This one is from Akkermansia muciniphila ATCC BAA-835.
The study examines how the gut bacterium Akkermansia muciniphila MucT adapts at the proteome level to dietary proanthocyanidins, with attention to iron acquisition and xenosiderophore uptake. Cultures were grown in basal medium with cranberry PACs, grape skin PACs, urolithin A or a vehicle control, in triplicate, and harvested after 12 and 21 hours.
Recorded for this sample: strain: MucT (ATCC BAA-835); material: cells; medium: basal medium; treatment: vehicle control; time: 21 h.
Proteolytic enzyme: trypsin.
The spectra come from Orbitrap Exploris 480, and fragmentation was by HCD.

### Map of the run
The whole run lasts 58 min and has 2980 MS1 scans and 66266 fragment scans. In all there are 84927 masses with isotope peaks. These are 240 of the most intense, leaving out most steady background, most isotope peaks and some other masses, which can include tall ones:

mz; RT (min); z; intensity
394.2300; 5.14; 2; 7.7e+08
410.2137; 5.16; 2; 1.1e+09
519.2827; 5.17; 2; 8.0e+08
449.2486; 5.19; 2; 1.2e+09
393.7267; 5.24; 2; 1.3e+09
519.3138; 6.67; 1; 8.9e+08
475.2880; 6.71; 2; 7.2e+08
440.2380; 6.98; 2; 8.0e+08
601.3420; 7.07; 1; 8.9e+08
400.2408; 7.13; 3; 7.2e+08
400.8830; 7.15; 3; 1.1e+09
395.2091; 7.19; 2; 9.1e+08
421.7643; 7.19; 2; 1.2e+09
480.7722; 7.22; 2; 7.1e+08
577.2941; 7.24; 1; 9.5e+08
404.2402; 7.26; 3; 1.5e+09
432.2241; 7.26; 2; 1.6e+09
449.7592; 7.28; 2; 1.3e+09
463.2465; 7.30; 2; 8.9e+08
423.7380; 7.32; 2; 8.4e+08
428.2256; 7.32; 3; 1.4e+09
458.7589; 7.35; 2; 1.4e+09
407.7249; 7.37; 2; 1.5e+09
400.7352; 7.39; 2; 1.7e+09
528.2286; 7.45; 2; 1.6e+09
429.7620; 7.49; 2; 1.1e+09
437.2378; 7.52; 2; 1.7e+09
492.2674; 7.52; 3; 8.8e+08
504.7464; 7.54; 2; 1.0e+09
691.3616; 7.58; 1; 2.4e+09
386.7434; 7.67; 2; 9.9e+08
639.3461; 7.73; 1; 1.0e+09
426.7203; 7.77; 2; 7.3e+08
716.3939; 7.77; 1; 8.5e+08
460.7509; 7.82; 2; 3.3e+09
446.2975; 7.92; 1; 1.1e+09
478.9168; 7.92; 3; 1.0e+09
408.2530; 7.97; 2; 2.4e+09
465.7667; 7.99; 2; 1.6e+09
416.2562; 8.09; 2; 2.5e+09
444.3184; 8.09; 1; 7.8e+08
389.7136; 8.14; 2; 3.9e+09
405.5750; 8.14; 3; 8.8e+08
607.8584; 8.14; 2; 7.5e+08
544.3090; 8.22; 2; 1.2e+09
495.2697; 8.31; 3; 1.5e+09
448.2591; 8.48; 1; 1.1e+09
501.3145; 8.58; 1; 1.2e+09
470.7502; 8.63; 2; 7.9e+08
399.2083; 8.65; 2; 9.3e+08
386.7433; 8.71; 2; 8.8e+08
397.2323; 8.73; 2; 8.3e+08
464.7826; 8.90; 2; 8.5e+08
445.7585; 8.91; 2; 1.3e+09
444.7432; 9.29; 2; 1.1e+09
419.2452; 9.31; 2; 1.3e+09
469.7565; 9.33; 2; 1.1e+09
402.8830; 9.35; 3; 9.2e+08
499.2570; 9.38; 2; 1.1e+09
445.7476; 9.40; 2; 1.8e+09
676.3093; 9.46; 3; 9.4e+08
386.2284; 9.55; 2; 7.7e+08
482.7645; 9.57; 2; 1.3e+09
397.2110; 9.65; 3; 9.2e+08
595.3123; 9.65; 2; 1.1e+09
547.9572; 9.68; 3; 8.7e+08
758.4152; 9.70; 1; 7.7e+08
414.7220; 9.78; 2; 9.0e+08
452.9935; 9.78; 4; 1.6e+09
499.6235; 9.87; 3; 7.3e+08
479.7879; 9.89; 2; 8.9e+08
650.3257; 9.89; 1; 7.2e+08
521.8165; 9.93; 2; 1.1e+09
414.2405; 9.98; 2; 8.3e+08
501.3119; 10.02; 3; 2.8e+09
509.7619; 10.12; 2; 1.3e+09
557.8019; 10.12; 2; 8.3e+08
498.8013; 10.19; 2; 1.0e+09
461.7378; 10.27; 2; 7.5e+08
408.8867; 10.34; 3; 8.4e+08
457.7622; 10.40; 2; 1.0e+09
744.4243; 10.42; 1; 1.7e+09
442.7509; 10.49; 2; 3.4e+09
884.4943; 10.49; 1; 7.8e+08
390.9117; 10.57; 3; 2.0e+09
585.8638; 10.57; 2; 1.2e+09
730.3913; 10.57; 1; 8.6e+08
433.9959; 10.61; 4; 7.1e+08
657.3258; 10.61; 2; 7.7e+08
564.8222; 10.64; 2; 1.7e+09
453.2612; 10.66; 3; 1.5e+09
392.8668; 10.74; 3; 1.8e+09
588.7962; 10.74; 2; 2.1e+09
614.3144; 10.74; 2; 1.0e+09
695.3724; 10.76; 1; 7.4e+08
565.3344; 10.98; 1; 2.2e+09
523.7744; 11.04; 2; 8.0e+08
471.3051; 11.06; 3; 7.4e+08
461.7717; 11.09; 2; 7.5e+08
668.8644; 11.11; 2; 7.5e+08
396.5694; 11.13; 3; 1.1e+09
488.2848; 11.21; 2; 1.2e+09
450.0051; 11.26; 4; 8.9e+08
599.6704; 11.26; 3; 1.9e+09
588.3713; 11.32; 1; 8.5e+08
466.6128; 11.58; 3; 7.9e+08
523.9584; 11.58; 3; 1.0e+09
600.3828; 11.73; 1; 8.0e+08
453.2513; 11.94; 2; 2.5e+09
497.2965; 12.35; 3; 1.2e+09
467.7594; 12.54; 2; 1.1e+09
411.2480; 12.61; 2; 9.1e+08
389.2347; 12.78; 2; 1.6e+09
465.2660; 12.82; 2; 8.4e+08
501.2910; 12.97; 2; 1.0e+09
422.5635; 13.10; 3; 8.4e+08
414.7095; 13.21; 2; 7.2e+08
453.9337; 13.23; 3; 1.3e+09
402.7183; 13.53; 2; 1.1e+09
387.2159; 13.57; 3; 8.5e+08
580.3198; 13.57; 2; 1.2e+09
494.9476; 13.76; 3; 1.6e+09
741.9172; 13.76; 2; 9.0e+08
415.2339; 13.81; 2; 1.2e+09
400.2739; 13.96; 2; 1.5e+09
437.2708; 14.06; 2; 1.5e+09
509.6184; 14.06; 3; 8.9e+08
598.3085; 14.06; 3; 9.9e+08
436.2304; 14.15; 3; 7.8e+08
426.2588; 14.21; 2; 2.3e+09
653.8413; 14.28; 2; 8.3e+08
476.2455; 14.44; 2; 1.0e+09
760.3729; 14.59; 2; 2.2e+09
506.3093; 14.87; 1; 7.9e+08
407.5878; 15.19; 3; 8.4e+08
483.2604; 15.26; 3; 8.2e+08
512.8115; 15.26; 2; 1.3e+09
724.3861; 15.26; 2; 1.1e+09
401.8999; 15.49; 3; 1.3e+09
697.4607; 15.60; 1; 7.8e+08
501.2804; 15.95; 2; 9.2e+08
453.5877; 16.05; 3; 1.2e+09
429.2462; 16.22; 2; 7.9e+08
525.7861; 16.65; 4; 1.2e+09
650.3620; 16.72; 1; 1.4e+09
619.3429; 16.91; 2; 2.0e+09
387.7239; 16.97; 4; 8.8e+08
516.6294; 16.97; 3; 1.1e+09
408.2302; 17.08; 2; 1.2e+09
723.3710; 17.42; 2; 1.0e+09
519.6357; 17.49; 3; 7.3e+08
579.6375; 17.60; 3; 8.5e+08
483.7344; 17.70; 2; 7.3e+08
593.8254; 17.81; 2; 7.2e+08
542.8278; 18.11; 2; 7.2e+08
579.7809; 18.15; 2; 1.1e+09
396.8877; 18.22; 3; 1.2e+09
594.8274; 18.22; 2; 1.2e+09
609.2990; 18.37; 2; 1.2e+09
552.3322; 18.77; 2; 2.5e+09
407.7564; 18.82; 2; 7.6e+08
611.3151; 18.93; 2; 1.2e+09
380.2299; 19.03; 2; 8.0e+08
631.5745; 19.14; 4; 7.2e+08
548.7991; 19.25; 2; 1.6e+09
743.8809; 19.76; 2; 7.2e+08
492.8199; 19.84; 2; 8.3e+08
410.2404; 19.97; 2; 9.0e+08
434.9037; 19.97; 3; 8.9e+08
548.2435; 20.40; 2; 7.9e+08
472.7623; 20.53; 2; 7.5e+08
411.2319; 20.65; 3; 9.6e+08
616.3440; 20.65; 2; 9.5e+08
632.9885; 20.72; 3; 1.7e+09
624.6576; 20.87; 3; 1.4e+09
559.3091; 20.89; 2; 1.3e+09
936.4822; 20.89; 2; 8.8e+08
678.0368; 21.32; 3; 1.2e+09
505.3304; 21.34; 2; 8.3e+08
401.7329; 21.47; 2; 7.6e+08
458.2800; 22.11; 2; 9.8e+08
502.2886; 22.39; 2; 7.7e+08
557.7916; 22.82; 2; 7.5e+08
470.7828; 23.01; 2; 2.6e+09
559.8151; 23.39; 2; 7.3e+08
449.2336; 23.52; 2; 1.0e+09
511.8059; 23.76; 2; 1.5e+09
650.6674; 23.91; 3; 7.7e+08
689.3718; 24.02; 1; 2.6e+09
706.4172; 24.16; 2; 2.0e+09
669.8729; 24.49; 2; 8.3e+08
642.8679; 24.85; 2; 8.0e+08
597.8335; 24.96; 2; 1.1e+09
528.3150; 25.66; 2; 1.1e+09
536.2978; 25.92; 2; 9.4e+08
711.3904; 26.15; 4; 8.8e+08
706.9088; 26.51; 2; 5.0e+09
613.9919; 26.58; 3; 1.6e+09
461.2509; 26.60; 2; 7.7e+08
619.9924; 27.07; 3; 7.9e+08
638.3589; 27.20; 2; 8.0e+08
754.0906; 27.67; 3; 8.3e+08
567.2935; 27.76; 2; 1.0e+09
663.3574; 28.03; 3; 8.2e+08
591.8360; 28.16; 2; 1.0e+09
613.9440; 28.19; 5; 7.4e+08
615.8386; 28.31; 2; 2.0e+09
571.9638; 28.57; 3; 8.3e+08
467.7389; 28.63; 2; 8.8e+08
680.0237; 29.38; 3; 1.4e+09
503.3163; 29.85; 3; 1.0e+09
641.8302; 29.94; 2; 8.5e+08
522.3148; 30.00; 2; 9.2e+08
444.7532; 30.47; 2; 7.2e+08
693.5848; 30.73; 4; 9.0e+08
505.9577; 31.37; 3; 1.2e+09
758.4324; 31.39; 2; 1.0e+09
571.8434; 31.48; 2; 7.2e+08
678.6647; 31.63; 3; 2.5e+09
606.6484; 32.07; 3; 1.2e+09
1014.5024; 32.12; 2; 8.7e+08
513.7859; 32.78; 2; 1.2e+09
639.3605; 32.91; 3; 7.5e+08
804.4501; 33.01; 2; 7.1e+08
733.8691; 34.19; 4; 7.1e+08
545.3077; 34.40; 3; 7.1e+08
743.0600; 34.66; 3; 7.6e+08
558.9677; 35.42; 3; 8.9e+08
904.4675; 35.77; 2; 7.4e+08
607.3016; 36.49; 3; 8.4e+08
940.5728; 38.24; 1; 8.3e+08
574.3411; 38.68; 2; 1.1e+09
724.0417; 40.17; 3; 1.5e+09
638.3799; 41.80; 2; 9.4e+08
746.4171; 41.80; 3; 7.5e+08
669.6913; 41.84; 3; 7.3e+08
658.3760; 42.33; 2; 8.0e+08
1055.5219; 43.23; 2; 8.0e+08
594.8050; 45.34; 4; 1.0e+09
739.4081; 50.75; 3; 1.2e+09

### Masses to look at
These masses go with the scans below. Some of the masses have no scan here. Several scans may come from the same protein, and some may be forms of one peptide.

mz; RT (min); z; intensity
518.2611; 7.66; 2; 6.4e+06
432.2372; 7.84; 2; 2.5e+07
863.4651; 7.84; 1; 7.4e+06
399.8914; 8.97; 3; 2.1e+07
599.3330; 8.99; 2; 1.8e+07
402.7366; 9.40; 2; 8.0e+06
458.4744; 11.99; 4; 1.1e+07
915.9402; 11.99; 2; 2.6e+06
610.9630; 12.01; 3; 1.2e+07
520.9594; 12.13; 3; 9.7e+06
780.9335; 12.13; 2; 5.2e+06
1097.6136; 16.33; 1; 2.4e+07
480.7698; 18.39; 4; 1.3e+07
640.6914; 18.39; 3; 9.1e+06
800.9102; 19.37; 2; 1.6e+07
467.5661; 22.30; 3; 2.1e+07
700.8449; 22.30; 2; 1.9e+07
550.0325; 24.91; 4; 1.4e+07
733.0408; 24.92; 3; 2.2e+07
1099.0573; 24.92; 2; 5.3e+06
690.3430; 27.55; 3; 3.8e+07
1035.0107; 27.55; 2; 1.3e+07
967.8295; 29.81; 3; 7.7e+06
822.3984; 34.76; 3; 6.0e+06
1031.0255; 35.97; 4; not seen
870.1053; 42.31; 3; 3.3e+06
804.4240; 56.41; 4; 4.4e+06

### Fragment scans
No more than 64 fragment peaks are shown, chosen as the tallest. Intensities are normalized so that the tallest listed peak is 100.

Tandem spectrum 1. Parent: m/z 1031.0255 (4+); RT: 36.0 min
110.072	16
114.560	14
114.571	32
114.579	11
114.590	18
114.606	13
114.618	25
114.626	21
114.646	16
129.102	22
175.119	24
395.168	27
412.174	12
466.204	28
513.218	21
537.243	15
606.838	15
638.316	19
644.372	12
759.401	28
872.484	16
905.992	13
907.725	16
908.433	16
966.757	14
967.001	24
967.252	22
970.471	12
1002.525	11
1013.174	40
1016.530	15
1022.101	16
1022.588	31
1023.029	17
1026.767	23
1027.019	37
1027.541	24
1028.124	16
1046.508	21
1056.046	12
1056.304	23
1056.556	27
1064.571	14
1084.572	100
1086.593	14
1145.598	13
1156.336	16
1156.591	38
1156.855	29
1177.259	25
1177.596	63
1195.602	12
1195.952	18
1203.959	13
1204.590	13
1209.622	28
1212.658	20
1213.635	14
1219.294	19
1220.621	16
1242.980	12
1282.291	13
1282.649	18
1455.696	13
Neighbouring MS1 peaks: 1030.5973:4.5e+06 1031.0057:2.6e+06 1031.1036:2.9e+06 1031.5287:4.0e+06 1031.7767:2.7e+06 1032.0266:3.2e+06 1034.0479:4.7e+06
Hits:
1) DAAHAAFMDKMVRDELAFAGNGKIYSVKPAGDTLAVANR 0.60
2) something unlisted 0.40
Fragment ions: 175.119 = y1 +R; 1084.572 = y11; 1212.658 = y12 +K; 606.838 = y12 2+; 1064.571 = y30 3+; 1195.602 = y33 3+ +FMD; 1219.294 = y34 3+ +A; 1242.980 = y35 3+ +A; 395.168 = b4; 466.204 = b5 +A; 537.243 = b6 +A; 908.433 = b25 3+; 970.471 = b27 3+ +SV; 1013.174 = b28 3+ +K; 1026.767 = parent-NH3 4+; 110.072 = imm(H); 1027.019 = parent-NH3 4+ M+1

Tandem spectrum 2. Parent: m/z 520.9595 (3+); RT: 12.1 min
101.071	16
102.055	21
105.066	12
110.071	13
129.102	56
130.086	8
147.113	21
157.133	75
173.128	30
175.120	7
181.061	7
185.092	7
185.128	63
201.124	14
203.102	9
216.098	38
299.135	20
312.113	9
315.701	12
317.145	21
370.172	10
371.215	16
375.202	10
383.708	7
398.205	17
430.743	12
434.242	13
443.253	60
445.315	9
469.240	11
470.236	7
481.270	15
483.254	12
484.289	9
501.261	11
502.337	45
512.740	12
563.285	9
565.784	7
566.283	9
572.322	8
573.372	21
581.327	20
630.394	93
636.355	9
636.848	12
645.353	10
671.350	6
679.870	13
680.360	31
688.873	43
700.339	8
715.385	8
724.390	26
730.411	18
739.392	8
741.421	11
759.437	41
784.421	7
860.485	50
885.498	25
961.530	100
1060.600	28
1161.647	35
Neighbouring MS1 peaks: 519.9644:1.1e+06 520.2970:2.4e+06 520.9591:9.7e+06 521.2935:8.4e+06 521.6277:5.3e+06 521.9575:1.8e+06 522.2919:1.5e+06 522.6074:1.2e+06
Hits:
1) LASQTVTTEGAGGKLK 0.99
Fragment ions: 147.113 = y1 +K; 445.315 = y4 +GKL; 502.337 = y5 +G; 573.372 = y6 +A; 630.394 = y7 +G; 315.701 = y7 2+; 759.437 = y8 +E; 860.485 = y9 +T; 430.743 = y9 2+; 961.530 = y10 +T; 481.270 = y10 2+; 1060.600 = y11 +V; 1161.647 = y12 +T; 581.327 = y12 2+; 645.353 = y13 2+ +Q; 688.873 = y14 2+ +S; 724.390 = y15 2+ +A; 185.128 = b2 +LA; 129.102 = y1-H2O; 130.086 = y1-NH3; 741.421 = y8-H2O; 371.215 = y8-H2O 2+; 572.322 = y12-H2O 2+; 636.355 = y13-H2O 2+; 636.848 = y13-NH3 2+; 679.870 = y14-H2O 2+; 680.360 = y14-NH3 2+; 715.385 = y15-H2O 2+; 483.254 = b5-H2O; 784.421 = b8-H2O; 157.133 = a2; 173.128 = internal TV-CO; 185.092 = internal TT-H2O; 201.124 = internal TV; 203.102 = internal TT; 216.098 = internal SQ; 299.135 = internal SQT-H2O; 317.145 = internal SQT; 101.071 = imm(Q); 102.055 = imm(E)

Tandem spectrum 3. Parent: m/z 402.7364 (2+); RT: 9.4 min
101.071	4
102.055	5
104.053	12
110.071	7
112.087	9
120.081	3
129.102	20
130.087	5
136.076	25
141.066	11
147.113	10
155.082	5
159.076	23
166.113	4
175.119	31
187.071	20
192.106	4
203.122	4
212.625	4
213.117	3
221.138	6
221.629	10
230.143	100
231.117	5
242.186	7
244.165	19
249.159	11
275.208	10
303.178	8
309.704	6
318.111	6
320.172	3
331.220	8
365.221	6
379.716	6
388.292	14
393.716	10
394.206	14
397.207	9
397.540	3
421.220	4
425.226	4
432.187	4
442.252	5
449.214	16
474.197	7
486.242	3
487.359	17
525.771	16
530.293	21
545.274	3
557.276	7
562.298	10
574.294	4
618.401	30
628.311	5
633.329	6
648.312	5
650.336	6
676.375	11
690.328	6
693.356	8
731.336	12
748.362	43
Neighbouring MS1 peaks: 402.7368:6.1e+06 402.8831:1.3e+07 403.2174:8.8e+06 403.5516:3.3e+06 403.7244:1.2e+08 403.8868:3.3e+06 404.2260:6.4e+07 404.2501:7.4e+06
Hits:
1) GEMVLKK 0.99
Fragment ions: 147.113 = y1 +K; 275.208 = y2 +K; 388.292 = y3 +L; 487.359 = y4 +V; 618.401 = y5 +M; 309.704 = y5 2+; 187.071 = b2 +GE; 318.111 = b3 +M; 129.102 = y1-H2O; 130.087 = y1-NH3; 365.221 = y6-H2O 2+; 159.076 = a2; 102.055 = imm(E); 104.053 = imm(M)

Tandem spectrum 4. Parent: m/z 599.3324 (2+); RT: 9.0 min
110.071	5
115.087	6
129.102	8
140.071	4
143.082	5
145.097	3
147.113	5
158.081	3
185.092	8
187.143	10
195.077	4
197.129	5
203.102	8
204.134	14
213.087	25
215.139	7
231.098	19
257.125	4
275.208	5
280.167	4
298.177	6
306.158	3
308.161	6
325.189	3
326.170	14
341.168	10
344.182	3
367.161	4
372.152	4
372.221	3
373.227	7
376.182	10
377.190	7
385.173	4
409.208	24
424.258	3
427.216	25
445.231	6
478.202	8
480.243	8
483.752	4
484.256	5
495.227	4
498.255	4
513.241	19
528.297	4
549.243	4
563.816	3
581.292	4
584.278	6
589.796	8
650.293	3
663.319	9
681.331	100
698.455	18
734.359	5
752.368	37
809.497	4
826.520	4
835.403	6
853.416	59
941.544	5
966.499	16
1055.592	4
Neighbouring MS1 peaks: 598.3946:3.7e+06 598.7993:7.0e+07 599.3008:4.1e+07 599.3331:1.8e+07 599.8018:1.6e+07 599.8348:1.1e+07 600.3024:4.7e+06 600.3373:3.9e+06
Hits:
1) AANDQPNLVKK 0.90
Fragment ions: 147.113 = y1 +K; 275.208 = y2 +K; 698.455 = y6; 826.520 = y7 +Q; 941.544 = y8 +D; 1055.592 = y9 +N; 528.297 = y9 2+; 563.816 = y10 2+ +A; 143.082 = b2 +AA; 257.125 = b3 +N; 372.152 = b4 +D; 129.102 = y1-H2O; 809.497 = y7-NH3; 115.087 = a2
Further peaks fit a co-eluting peptide: ETITAPAHGDGK (2+, m/z 598.80): 204.134 = y2; 231.098 = b2; 344.182 = b3; 376.182 = y4; 445.231 = b4; 513.241 = y5; 584.278 = y6; 681.331 = y7; 752.368 = y8; 853.416 = y9; 966.499 = y10

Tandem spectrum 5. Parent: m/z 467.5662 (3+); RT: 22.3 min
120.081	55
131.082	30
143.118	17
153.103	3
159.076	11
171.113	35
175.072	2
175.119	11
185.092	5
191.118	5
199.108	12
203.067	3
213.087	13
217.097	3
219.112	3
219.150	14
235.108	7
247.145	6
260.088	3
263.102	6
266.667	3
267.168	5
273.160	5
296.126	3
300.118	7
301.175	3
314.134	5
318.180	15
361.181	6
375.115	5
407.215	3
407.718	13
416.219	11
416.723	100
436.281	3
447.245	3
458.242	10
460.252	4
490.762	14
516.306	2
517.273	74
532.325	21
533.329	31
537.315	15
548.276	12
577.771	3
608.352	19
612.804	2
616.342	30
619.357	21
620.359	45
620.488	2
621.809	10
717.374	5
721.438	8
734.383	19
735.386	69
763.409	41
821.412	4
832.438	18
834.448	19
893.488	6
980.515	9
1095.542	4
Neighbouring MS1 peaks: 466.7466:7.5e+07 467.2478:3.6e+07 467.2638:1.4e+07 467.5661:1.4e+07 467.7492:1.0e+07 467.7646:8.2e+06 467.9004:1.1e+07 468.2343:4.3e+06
Hits:
1) SAFDSGDLAAYRK 0.99
Fragment ions: 537.315 = y4; 608.352 = y5 +A; 721.438 = y6 +L; 893.488 = y8 +GD; 447.245 = y8 2+; 980.515 = y9 +S; 490.762 = y9 2+; 1095.542 = y10 +D; 548.276 = y10 2+; 621.809 = y11 2+ +F; 159.076 = b2 +SA; 612.804 = y11-H2O 2+; 131.082 = a2; 260.088 = internal DSG; 375.115 = internal DSGD; 120.081 = imm(F)
Further peaks fit a co-eluting peptide: VAFVGVGER (2+, m/z 467.26): 171.113 = b2; 175.119 = y1; 318.180 = b3; 361.181 = y3; 460.252 = y4; 517.273 = y5; 616.342 = y6; 763.409 = y7; 834.448 = y8

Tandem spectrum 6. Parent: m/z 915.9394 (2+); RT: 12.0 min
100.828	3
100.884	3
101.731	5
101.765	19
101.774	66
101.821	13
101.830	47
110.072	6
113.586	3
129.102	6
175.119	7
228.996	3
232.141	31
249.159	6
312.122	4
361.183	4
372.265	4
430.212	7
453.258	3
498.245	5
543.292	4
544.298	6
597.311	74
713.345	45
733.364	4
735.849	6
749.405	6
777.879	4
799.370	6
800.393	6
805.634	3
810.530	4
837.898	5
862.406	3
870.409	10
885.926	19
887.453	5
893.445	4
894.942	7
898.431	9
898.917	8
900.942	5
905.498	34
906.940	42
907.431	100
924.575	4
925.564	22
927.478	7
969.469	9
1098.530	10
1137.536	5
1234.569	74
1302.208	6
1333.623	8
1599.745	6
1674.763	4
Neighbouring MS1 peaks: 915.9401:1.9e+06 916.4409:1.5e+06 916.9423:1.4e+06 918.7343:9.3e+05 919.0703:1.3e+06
Hits:
1) LYEGNREVASDVHEGR 0.99
Fragment ions: 175.119 = y1 +R; 232.141 = y2 +G; 361.183 = y3 +E; 498.245 = y4 +H; 597.311 = y5 +V; 799.370 = y7 +SD; 870.409 = y8 +A; 969.469 = y9 +V; 1098.530 = y10 +E; 713.345 = y13 2+ +GNR; 733.364 = b6; 862.406 = b7 +E; 1234.569 = b11; 1333.623 = b12 +V; 735.849 = b13 2+ +H; 1599.745 = b14 +E; 249.159 = a2; 906.940 = parent-H2O 2+; 907.431 = parent-NH3 2+; 110.072 = imm(H)

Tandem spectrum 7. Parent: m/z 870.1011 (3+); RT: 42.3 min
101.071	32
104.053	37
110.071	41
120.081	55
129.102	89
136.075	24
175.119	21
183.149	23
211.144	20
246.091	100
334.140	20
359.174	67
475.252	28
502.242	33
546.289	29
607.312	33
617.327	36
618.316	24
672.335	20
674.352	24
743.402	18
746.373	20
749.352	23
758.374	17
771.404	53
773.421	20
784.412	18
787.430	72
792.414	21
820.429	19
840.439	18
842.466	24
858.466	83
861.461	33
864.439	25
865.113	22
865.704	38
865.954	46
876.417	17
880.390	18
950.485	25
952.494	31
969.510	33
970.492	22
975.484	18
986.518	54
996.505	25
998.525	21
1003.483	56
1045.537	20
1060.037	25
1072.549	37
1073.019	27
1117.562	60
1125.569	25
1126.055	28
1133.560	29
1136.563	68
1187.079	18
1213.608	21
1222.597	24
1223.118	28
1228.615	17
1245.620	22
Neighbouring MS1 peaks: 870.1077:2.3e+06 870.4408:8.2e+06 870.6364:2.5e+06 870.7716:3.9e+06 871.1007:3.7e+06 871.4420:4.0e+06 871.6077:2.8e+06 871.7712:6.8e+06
Hits:
1) MNIMKMMKQVQQMQAGLAAAQEK 0.99
Fragment ions: 475.252 = y4; 546.289 = y5 +A; 617.327 = y6 +A; 787.430 = y8 +GL; 858.466 = y9 +A; 986.518 = y10 +Q; 1117.562 = y11 +M; 1245.620 = y12 +Q; 1060.037 = y19 2+; 1125.569 = y20 2+ +M; 246.091 = b2 +MN; 359.174 = b3 +I; 618.316 = b5 +MK; 749.352 = b6 +M; 880.390 = b7 +M; 1136.563 = b9 +KQ; 746.373 = b12 2+ +VQQ; 996.505 = b17 2+; 129.102 = y1-H2O; 969.510 = y10-NH3; 1228.615 = y12-NH3; 1222.597 = b22-H2O 2+; 864.439 = parent-NH3 3+; 101.071 = imm(Q); 104.053 = imm(M)

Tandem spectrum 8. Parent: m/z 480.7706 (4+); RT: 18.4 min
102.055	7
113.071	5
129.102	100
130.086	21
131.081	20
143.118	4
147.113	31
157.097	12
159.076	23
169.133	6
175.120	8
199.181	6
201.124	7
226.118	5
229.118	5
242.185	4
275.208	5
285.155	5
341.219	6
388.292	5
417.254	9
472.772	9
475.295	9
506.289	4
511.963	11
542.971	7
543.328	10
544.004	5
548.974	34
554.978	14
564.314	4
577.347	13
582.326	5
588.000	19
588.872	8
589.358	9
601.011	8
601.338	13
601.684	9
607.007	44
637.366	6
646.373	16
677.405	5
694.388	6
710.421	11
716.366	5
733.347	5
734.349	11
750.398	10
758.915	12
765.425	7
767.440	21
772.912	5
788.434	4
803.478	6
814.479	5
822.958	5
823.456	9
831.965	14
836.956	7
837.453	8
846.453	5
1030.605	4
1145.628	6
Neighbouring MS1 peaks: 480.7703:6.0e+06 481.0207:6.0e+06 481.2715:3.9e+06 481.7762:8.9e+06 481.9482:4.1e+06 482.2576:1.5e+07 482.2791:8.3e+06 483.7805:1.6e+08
Hits:
1) TGVENKDNIYRLELKK 0.99
Fragment ions: 147.113 = y1 +K; 275.208 = y2 +K; 388.292 = y3 +L; 475.295 = y7 2+; 646.373 = y10 2+ +DNI; 710.421 = y11 2+ +K; 767.440 = y12 2+ +N; 511.963 = y12 3+; 831.965 = y13 2+ +E; 554.978 = y13 3+; 588.000 = y14 3+ +V; 607.007 = y15 3+ +G; 159.076 = b2 +TG; 129.102 = y1-H2O; 130.086 = y1-NH3; 637.366 = y10-H2O 2+; 822.958 = y13-H2O 2+; 823.456 = y13-NH3 2+; 131.081 = a2; 157.097 = internal GV; 201.124 = internal VE-CO; 229.118 = internal VE; 242.185 = internal LK; 102.055 = imm(E)

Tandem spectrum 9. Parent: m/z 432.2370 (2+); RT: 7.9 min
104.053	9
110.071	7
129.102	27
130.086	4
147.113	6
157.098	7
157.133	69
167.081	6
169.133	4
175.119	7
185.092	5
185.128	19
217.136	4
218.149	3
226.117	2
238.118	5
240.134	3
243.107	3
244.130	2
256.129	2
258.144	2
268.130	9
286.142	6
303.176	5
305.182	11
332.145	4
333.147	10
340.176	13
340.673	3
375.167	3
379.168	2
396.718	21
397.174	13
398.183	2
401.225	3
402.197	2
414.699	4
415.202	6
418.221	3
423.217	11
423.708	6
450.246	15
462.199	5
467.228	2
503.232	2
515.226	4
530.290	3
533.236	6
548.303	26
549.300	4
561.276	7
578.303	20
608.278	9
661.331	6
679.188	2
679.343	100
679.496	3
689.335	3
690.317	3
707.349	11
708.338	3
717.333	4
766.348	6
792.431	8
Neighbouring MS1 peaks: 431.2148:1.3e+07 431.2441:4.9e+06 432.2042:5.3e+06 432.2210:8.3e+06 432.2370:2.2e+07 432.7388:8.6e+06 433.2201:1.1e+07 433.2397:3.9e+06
Hits:
1) ALMDKSAK 0.99
Fragment ions: 147.113 = y1 +K; 218.149 = y2 +A; 305.182 = y3 +S; 548.303 = y5 +DK; 679.343 = y6 +M; 340.176 = y6 2+; 792.431 = y7 +L; 396.718 = y7 2+; 185.128 = b2 +AL; 129.102 = y1-H2O; 130.086 = y1-NH3; 530.290 = y5-H2O; 661.331 = y6-H2O; 157.133 = a2; 244.130 = internal DK; 375.167 = internal MDK; 402.197 = internal DKSA; 462.199 = internal MDKS; 104.053 = imm(M)

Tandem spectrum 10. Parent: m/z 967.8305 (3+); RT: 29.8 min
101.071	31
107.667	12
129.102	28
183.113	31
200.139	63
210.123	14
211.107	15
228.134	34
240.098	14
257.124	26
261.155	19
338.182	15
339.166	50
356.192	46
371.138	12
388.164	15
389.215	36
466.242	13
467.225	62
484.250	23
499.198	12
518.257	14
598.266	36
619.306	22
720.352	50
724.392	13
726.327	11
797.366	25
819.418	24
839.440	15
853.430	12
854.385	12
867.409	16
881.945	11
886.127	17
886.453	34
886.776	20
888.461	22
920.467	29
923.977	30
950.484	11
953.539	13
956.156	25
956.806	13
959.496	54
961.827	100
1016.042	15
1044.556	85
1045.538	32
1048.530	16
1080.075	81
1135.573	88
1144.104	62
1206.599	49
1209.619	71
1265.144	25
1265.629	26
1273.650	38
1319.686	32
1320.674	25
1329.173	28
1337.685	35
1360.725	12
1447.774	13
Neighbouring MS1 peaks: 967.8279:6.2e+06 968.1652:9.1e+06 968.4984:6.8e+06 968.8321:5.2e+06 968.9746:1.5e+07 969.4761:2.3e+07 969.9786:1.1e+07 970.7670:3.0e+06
Hits:
1) QVQQMQAGLAAAQEKLASQTVTTEGAGGK 0.99
Fragment ions: 261.155 = y3 +GGK; 389.215 = y5 +GA; 518.257 = y6 +E; 619.306 = y7 +T; 720.352 = y8 +T; 819.418 = y9 +V; 920.467 = y10 +T; 1048.530 = y11 +Q; 1135.573 = y12 +S; 1206.599 = y13 +A; 1319.686 = y14 +L; 1447.774 = y15 +K; 724.392 = y15 2+; 888.461 = y18 2+ +AQE; 923.977 = y19 2+ +A; 959.496 = y20 2+ +A; 1016.042 = y21 2+ +L; 1044.556 = y22 2+ +G; 1080.075 = y23 2+ +A; 1144.104 = y24 2+ +Q; 1209.619 = y25 2+ +M; 1273.650 = y26 2+ +Q; 1337.685 = y27 2+ +Q; 228.134 = b2 +QV; 356.192 = b3 +Q; 484.250 = b4 +Q; 129.102 = y1-H2O; 950.484 = y20-H2O 2+; 1265.144 = y26-NH3 2+; 1329.173 = y27-NH3 2+; 210.123 = b2-H2O; 211.107 = b2-NH3; 338.182 = b3-H2O; 339.166 = b3-NH3; 466.242 = b4-H2O; 467.225 = b4-NH3; 598.266 = b5-NH3; 726.327 = b6-NH3; 797.366 = b7-NH3; 854.385 = b8-NH3; 839.440 = b16-H2O 2+; 101.071 = a1; 200.139 = a2; 961.827 = parent-H2O 3+; 257.124 = internal QQ; 388.164 = internal QQM

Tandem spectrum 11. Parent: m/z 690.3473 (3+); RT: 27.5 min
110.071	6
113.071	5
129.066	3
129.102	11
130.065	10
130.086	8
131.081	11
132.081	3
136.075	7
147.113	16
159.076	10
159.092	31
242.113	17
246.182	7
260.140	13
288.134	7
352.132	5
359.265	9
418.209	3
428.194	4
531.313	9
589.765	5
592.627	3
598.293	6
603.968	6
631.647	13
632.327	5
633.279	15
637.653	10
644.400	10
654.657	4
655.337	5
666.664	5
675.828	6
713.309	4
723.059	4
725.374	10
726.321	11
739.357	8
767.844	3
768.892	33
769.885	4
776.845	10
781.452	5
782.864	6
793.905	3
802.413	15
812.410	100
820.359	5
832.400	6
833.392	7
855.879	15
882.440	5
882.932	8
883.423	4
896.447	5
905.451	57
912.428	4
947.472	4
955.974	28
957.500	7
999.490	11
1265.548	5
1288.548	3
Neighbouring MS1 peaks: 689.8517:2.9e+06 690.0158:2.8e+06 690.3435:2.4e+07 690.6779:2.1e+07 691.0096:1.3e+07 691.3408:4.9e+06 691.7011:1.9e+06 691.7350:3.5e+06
Hits:
1) ASTWSSGERYYHLGDIVK 0.90
Fragment ions: 147.113 = y1 +K; 246.182 = y2 +V; 359.265 = y3 +I; 531.313 = y5 +GD; 644.400 = y6 +L; 781.452 = y7 +H; 725.374 = y12 2+; 768.892 = y13 2+ +S; 812.410 = y14 2+ +S; 905.451 = y15 2+ +W; 603.968 = y15 3+; 955.974 = y16 2+ +T; 637.653 = y16 3+; 999.490 = y17 2+ +S; 666.664 = y17 3+; 159.076 = b2 +AS; 1288.548 = b11; 713.309 = b12 2+ +H; 855.879 = b15 2+ +LGD; 912.428 = b16 2+ +I; 129.102 = y1-H2O; 130.086 = y1-NH3; 896.447 = y15-H2O 2+; 947.472 = y16-NH3 2+; 242.113 = b3-H2O; 428.194 = b4-H2O; 131.081 = a2; 260.140 = internal TW-CO; 288.134 = internal TW; 110.071 = imm(H); 136.075 = imm(Y); 159.092 = imm(W)

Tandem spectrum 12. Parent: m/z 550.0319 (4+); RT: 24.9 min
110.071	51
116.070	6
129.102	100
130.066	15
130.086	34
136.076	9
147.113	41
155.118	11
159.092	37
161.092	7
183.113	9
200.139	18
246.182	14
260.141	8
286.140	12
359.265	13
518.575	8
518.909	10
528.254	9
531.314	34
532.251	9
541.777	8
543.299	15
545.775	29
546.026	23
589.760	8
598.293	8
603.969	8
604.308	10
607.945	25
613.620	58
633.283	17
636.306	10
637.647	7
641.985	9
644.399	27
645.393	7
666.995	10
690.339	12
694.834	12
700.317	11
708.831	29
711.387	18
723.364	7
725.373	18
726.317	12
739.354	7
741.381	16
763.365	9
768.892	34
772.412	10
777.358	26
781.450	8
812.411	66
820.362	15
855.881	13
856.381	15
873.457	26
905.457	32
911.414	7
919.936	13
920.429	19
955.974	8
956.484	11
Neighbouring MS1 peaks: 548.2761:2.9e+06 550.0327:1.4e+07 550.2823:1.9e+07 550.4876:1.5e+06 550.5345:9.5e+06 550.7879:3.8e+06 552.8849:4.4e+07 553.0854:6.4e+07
Relative to scan 11, the neutral mass is about 128.08 Da heavier. Shared peaks include scan 11's y7, y12 2+, y13 2+, y14 2+, y15 2+, y15 3+, y16 2+ and y16 3+. Moved by the same mass, divided by the ion's charge: that scan's b12 2+ to 777.358 (b13 2+ here), b15 2+ to 919.936 (b16 2+ here).
Hits:
1) KASTWSSGERYYHLGDIVK 0.99
Fragment ions: 147.113 = y1 +K; 246.182 = y2 +V; 359.265 = y3 +I; 531.314 = y5 +GD; 644.399 = y6 +L; 781.450 = y7 +H; 725.373 = y12 2+; 768.892 = y13 2+ +S; 812.411 = y14 2+ +S; 905.457 = y15 2+ +W; 603.969 = y15 3+; 955.974 = y16 2+ +T; 637.647 = y16 3+; 690.339 = y18 3+ +AS; 200.139 = b2 +KA; 708.831 = b12 2+; 777.358 = b13 2+ +H; 518.575 = b13 3+; 919.936 = b16 2+ +LGD; 613.620 = b16 3+; 129.102 = y1-H2O; 130.086 = y1-NH3; 183.113 = b2-NH3; 700.317 = b12-NH3 2+; 911.414 = b16-NH3 2+; 286.140 = internal LGD; 110.071 = imm(H); 136.076 = imm(Y); 159.092 = imm(W); 518.909 = b13 3+ M+1; 604.308 = y15 3+ M+1; 956.484 = y16 2+ M+1

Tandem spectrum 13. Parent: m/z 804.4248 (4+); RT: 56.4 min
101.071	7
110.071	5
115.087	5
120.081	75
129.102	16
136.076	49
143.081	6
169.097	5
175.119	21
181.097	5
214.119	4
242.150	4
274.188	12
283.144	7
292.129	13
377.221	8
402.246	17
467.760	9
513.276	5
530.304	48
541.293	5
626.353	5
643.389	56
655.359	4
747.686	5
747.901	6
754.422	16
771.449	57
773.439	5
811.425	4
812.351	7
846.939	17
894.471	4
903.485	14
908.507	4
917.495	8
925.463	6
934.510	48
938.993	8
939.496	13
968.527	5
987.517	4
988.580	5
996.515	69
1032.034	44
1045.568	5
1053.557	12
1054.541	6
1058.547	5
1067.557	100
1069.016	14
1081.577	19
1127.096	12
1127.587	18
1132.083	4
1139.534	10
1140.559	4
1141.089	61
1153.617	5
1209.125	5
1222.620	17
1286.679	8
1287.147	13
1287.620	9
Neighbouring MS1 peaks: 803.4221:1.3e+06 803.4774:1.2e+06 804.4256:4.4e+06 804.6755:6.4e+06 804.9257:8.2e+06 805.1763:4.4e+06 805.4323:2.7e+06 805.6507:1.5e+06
Hits:
1) ETFRYDLVDVVRQALADAAFYQLQQVR 0.99
Fragment ions: 175.119 = y1 +R; 274.188 = y2 +V; 402.246 = y3 +Q; 530.304 = y4 +Q; 643.389 = y5 +L; 771.449 = y6 +Q; 934.510 = y7 +Y; 467.760 = y7 2+; 1081.577 = y8 +F; 541.293 = y8 2+; 939.496 = y16 2+; 894.471 = y23 3+; 812.351 = b6; 1139.534 = b9 +LVD; 811.425 = b13 2+; 846.939 = b14 2+ +A; 903.485 = b15 2+ +L; 938.993 = b16 2+ +A; 996.515 = b17 2+ +D; 1032.034 = b18 2+ +A; 1067.557 = b19 2+ +A; 1141.089 = b20 2+ +F; 1222.620 = b21 2+ +Y; 513.276 = y4-NH3; 754.422 = y6-NH3; 917.495 = y7-NH3; 987.517 = b17-H2O 2+; 1058.547 = b19-H2O 2+; 1132.083 = b20-H2O 2+; 115.087 = internal AA-CO; 143.081 = internal AA; 242.150 = internal QL; 292.129 = internal YQ; 101.071 = imm(Q); 120.081 = imm(F); 136.076 = imm(Y)

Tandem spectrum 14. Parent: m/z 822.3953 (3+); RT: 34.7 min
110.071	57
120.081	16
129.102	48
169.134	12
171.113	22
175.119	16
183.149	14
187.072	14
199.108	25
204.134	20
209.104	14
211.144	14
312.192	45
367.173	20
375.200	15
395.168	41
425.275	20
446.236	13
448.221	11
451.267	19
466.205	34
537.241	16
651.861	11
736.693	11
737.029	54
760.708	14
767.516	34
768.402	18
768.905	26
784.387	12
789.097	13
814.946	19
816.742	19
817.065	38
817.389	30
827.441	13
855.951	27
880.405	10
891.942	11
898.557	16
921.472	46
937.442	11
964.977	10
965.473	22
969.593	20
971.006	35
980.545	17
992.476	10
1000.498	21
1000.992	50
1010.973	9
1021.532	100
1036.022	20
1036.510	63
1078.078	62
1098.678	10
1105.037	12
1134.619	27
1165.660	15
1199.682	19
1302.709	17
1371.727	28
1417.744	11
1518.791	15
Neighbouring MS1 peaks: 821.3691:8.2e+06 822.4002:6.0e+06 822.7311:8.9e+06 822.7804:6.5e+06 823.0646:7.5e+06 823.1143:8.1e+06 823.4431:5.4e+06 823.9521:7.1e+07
Hits:
1) DAAHAAFMDKMVRDELAFAGNGK 0.90
Fragment ions: 204.134 = y2 +GK; 375.200 = y4 +GN; 446.236 = y5 +A; 768.402 = y14 2+; 964.977 = y17 2+ +FMD; 1000.498 = y18 2+ +A; 1036.022 = y19 2+ +A; 736.693 = y20 3+ +H; 187.072 = b2 +DA; 395.168 = b4 +AH; 466.205 = b5 +A; 537.241 = b6 +A; 129.102 = y1-H2O; 1518.791 = y14-NH3; 367.173 = a4; 110.071 = imm(H); 120.081 = imm(F); 768.905 = y14 2+ M+1; 965.473 = y17 2+ M+1
Further peaks fit a co-eluting peptide: TPIITVMGHVDHGKTSLLDYIR (3+, m/z 822.78): 175.119 = y1; 199.108 = b2; 312.192 = b3; 425.275 = b4; 451.267 = y3; 980.545 = y8; 1165.660 = y10; 1417.744 = y12

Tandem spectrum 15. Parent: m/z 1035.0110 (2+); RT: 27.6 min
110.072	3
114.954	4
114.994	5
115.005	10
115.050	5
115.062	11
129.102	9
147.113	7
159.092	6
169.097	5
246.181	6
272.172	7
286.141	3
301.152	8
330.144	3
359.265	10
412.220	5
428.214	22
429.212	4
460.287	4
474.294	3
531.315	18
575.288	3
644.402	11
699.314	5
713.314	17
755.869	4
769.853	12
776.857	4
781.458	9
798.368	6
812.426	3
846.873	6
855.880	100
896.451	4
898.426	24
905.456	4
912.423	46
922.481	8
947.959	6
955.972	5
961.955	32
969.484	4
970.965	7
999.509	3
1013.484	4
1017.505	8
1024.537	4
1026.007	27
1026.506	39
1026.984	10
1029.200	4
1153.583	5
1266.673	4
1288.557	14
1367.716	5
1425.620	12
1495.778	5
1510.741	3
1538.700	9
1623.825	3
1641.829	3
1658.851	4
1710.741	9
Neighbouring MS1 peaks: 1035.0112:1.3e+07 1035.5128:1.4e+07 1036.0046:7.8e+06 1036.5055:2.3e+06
The same neutral mass as scan 11, at another charge and at about the same time. Recurring here: scan 11's y1, y2, y3, y5, y6, y7, y15 2+ and y16 2+.
Hits:
1) ASTWSSGERYYHLGDIVK 0.99
Fragment ions: 147.113 = y1 +K; 246.181 = y2 +V; 359.265 = y3 +I; 474.294 = y4 +D; 531.315 = y5 +G; 644.402 = y6 +L; 781.458 = y7 +H; 1623.825 = y14; 905.456 = y15 2+ +W; 955.972 = y16 2+ +T; 1288.557 = b11; 1425.620 = b12 +H; 713.314 = b12 2+; 1538.700 = b13 +L; 769.853 = b13 2+; 798.368 = b14 2+ +G; 1710.741 = b15 +D; 855.880 = b15 2+; 912.423 = b16 2+ +I; 961.955 = b17 2+ +V; 129.102 = y1-H2O; 896.451 = y15-H2O 2+; 846.873 = b15-H2O 2+; 1026.007 = parent-H2O 2+; 1026.506 = parent-NH3 2+; 286.141 = internal LGD; 110.072 = imm(H); 159.092 = imm(W)

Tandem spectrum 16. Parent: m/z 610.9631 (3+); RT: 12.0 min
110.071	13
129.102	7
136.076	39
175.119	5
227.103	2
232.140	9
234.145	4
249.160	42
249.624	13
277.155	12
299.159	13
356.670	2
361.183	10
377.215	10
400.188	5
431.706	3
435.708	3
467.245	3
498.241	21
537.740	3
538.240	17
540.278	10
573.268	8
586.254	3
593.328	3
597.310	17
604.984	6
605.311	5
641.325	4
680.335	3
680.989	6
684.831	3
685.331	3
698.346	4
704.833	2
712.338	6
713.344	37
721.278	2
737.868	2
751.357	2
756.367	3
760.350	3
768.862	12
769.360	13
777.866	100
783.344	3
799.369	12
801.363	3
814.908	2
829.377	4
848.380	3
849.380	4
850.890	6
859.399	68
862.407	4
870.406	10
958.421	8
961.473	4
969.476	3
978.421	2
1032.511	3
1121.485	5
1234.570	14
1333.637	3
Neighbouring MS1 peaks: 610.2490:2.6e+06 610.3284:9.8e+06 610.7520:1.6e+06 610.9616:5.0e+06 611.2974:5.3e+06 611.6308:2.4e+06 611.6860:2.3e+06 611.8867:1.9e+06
The same neutral mass as scan 6, at another charge and at about the same time. The peaks in common include scan 6's y2, y3, y4, y5, y7, y8, y9 and y13 2+.
Hits:
1) LYEGNREVASDVHEGR 0.99
Fragment ions: 175.119 = y1 +R; 232.140 = y2 +G; 361.183 = y3 +E; 498.241 = y4 +H; 249.624 = y4 2+; 597.310 = y5 +V; 299.159 = y5 2+; 712.338 = y6 +D; 356.670 = y6 2+; 799.369 = y7 +S; 400.188 = y7 2+; 870.406 = y8 +A; 435.708 = y8 2+; 969.476 = y9 +V; 684.831 = y12 2+ +NRE; 713.344 = y13 2+ +G; 777.866 = y14 2+ +E; 859.399 = y15 2+ +Y; 573.268 = y15 3+; 277.155 = b2 +LY; 862.407 = b7; 431.706 = b7 2+; 961.473 = b8 +V; 1032.511 = b9 +A; 1234.570 = b11 +SD; 1333.637 = b12 +V; 704.833 = y13-NH3 2+; 768.862 = y14-H2O 2+; 769.360 = y14-NH3 2+; 850.890 = y15-NH3 2+; 249.160 = a2; 110.071 = imm(H); 136.076 = imm(Y); 685.331 = y12 2+ M+1
Further peaks fit a co-eluting peptide: APKLRKCQNCGSSTPGHTACPNCGTYTTR (5+, m/z 611.29): 377.215 = y3; 540.278 = y4; 641.325 = y5; 698.346 = y6

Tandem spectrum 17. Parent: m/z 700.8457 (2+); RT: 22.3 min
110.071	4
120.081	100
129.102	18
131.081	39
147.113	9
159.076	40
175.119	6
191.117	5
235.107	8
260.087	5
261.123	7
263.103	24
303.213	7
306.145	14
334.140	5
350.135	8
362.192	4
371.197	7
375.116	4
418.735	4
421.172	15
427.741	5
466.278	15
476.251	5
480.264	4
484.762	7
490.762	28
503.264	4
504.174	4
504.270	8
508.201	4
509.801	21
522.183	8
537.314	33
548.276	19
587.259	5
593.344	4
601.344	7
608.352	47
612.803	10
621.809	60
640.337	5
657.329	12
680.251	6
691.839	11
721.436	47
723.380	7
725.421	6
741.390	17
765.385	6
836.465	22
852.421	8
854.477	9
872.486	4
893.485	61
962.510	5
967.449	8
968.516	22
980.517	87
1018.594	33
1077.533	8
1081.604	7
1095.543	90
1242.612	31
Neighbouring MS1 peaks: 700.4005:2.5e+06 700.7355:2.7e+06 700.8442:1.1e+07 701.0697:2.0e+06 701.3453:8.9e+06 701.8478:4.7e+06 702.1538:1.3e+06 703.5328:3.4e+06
The same neutral mass as scan 5, at another charge and at about the same time. The peaks in common include scan 5's y5, y6, y8, y9, y9 2+, y10, y10 2+ and y11 2+.
Hits:
1) SAFDSGDLAAYRK 0.99
Fragment ions: 147.113 = y1 +K; 303.213 = y2 +R; 466.278 = y3 +Y; 537.314 = y4 +A; 608.352 = y5 +A; 721.436 = y6 +L; 836.465 = y7 +D; 418.735 = y7 2+; 893.485 = y8 +G; 980.517 = y9 +S; 490.762 = y9 2+; 1095.543 = y10 +D; 548.276 = y10 2+; 1242.612 = y11 +F; 621.809 = y11 2+; 657.329 = y12 2+ +A; 159.076 = b2 +SA; 306.145 = b3 +F; 421.172 = b4 +D; 508.201 = b5 +S; 680.251 = b7 +GD; 129.102 = y1-H2O; 962.510 = y9-H2O; 1077.533 = y10-H2O; 612.803 = y11-H2O 2+; 131.081 = a2; 691.839 = parent-H2O 2+; 235.107 = internal AY; 260.087 = internal DSG; 263.103 = internal FD; 334.140 = internal AFD; 350.135 = internal FDS; 375.116 = internal DSGD; 120.081 = imm(F)

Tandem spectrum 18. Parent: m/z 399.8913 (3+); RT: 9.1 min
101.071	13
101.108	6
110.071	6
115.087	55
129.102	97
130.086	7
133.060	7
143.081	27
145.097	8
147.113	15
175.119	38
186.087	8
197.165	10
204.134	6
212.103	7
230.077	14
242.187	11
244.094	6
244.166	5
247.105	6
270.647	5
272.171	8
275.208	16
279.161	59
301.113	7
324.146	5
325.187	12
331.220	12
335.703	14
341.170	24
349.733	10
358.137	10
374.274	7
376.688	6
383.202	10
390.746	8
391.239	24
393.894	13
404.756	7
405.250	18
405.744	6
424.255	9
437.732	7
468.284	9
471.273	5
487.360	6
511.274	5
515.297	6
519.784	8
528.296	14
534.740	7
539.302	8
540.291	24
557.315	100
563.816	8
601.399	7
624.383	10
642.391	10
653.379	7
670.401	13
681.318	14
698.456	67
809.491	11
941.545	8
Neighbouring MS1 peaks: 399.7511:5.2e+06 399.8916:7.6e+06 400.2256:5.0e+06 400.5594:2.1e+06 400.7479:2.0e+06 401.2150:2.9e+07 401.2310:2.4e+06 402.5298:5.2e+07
Same neutral mass as scan 4, at another charge and at about the same time. The peaks in common include that scan's b2, y1, y2, y6, y8, y9 2+ and y10 2+.
Hits:
1) AANDQPNLVKK 0.99
Fragment ions: 147.113 = y1 +K; 275.208 = y2 +K; 374.274 = y3 +V; 487.360 = y4 +L; 601.399 = y5 +N; 698.456 = y6 +P; 349.733 = y6 2+; 941.545 = y8 +DQ; 471.273 = y8 2+; 528.296 = y9 2+ +N; 563.816 = y10 2+ +A; 143.081 = b2 +AA; 129.102 = y1-H2O; 130.086 = y1-NH3; 809.491 = y7-NH3; 405.250 = y7-NH3 2+; 519.784 = y9-NH3 2+; 115.087 = a2; 301.113 = internal AND; 325.187 = internal PNL; 358.137 = internal NDQ; 424.255 = internal PNLV; 101.071 = imm(Q); 101.108 = imm(K)

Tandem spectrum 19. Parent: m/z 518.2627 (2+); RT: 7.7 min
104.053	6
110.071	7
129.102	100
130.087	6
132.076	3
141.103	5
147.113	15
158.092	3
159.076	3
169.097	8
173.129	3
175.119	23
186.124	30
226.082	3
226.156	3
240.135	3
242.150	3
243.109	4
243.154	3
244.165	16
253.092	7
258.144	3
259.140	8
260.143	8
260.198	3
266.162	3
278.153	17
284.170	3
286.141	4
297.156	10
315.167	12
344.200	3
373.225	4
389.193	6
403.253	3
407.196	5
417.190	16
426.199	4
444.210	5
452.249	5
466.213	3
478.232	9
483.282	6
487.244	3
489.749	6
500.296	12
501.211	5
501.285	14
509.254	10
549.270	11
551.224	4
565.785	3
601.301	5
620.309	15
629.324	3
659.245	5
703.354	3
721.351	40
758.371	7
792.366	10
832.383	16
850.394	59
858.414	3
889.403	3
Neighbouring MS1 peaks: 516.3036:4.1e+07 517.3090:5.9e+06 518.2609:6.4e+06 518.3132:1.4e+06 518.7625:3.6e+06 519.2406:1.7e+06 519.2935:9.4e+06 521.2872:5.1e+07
Hits:
1) GKETAAAEMK 0.99
Fragment ions: 147.113 = y1 +K; 278.153 = y2 +M; 407.196 = y3 +E; 478.232 = y4 +A; 549.270 = y5 +A; 620.309 = y6 +A; 721.351 = y7 +T; 850.394 = y8 +E; 489.749 = y9 2+ +K; 186.124 = b2 +GK; 315.167 = b3 +E; 487.244 = b5 +TA; 629.324 = b7 +AA; 758.371 = b8 +E; 889.403 = b9 +M; 129.102 = y1-H2O; 130.087 = y1-NH3; 260.143 = y2-H2O; 832.383 = y8-H2O; 417.190 = y8-NH3 2+; 169.097 = b2-NH3; 297.156 = b3-H2O; 509.254 = parent-H2O 2+; 240.135 = internal KE-H2O; 258.144 = internal KE; 104.053 = imm(M)

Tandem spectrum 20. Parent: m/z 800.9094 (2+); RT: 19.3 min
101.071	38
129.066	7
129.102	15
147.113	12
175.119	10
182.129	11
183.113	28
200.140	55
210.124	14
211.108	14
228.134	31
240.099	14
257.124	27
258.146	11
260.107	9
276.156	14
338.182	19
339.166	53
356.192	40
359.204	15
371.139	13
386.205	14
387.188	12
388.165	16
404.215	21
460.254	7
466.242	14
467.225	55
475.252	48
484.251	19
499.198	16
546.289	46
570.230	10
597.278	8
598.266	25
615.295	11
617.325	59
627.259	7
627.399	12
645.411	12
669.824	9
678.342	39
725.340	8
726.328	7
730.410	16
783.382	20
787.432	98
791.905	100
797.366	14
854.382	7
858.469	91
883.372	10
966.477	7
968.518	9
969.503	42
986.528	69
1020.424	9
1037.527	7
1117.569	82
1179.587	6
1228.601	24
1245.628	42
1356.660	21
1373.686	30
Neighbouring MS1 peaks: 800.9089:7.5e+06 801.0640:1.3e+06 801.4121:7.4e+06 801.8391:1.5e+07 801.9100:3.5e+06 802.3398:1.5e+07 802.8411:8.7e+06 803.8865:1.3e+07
Compared with scan 7, this peptide measures about 1007.48 Da lighter. The peaks in common include that scan's y4, y5, y6, y8, y9, y10, y11 and y12.
Hits:
1) QVQQMQAGLAAAQEK 0.99
Fragment ions: 147.113 = y1 +K; 276.156 = y2 +E; 404.215 = y3 +Q; 475.252 = y4 +A; 546.289 = y5 +A; 617.325 = y6 +A; 730.410 = y7 +L; 787.432 = y8 +G; 858.469 = y9 +A; 986.528 = y10 +Q; 1117.569 = y11 +M; 1245.628 = y12 +Q; 1373.686 = y13 +Q; 228.134 = b2 +QV; 356.192 = b3 +Q; 484.251 = b4 +Q; 615.295 = b5 +M; 129.102 = y1-H2O; 258.146 = y2-H2O; 386.205 = y3-H2O; 387.188 = y3-NH3; 968.518 = y10-H2O; 969.503 = y10-NH3; 1228.601 = y12-NH3; 1356.660 = y13-NH3; 678.342 = y13-H2O 2+; 210.124 = b2-H2O; 211.108 = b2-NH3; 338.182 = b3-H2O; 339.166 = b3-NH3; 466.242 = b4-H2O; 467.225 = b4-NH3; 597.278 = b5-H2O; 598.266 = b5-NH3; 725.340 = b6-H2O; 726.328 = b6-NH3; 797.366 = b7-NH3; 854.382 = b8-NH3; 966.477 = b9-H2O; 1037.527 = b10-H2O; 1179.587 = b12-H2O; 101.071 = a1; 200.140 = a2; 791.905 = parent-H2O 2+; 129.066 = internal AG; 257.124 = internal QQ; 260.107 = internal QM; 388.165 = internal QQM

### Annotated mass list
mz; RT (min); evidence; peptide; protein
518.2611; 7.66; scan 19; GKETAAAEMK; Amuc_1227
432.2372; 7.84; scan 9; ALMDKSAK; Alpha-N-acetylglucosaminidase (B2URG0)
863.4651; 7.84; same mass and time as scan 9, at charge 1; ALMDKSAK; Alpha-N-acetylglucosaminidase (B2URG0)
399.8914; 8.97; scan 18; AANDQPNLVKK; Alpha-N-acetylglucosaminidase (B2URG0)
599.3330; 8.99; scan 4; AANDQPNLVKK; Alpha-N-acetylglucosaminidase (B2URG0)
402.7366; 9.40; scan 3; GEMVLKK; Alpha-N-acetylglucosaminidase (B2URG0)
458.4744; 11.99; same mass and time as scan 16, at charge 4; LYEGNREVASDVHEGR; Alpha-N-acetylglucosaminidase (B2URG0)
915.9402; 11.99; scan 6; LYEGNREVASDVHEGR; Alpha-N-acetylglucosaminidase (B2URG0)
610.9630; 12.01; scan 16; LYEGNREVASDVHEGR; Alpha-N-acetylglucosaminidase (B2URG0)
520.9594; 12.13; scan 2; LASQTVTTEGAGGKLK; Amuc_1227
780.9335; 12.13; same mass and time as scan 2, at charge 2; LASQTVTTEGAGGKLK; Amuc_1227
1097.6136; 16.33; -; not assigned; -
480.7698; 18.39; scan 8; TGVENKDNIYRLELKK; Alpha-N-acetylglucosaminidase (B2URG0)
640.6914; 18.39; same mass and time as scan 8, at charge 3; TGVENKDNIYRLELKK; Alpha-N-acetylglucosaminidase (B2URG0)
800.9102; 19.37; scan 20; QVQQMQAGLAAAQEK; Amuc_1227
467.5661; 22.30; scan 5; SAFDSGDLAAYRK; Alpha-N-acetylglucosaminidase (B2URG0)
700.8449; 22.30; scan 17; SAFDSGDLAAYRK; Alpha-N-acetylglucosaminidase (B2URG0)
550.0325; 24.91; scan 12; KASTWSSGERYYHLGDIVK; Alpha-N-acetylglucosaminidase (B2URG0)
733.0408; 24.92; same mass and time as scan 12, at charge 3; KASTWSSGERYYHLGDIVK; Alpha-N-acetylglucosaminidase (B2URG0)
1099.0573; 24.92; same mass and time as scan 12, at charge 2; KASTWSSGERYYHLGDIVK; Alpha-N-acetylglucosaminidase (B2URG0)
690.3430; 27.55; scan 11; ASTWSSGERYYHLGDIVK; Alpha-N-acetylglucosaminidase (B2URG0)
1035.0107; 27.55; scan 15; ASTWSSGERYYHLGDIVK; Alpha-N-acetylglucosaminidase (B2URG0)
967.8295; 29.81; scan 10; QVQQMQAGLAAAQEKLASQTVTTEGAGGK; Amuc_1227
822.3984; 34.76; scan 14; DAAHAAFMDKMVRDELAFAGNGK; Alpha-N-acetylglucosaminidase (B2URG0)
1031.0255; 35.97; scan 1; DAAHAAFMDKMVRDELAFAGNGKIYSVKPAGDTLAVANR (uncertain); Alpha-N-acetylglucosaminidase (B2URG0), if the peptide is right
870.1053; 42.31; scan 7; MNIMKMMKQVQQMQAGLAAAQEK; Amuc_1227
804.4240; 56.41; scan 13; ETFRYDLVDVVRQALADAAFYQLQQVR; Alpha-N-acetylglucosaminidase (B2URG0)

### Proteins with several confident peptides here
- Scans 2, 7, 10, 19 and 20: 5 peptides of Nucleoid-associated protein Amuc_1227 (Amuc_1227, B2URG7). These scans cover residues 1-39 and 81-90 of its 104 residues.
- Scans 3, 4, 5, 6, 8, 9, 11, 12, 13, 14, 15, 16, 17 and 18: 10 peptides of Alpha-N-acetylglucosaminidase (Amuc_1220, B2URG0). These scans cover residues 507-525, 533-583, 625-632, 684-706, 788-819 and 843-849 of its 852 residues. Scan 1 may belong here too.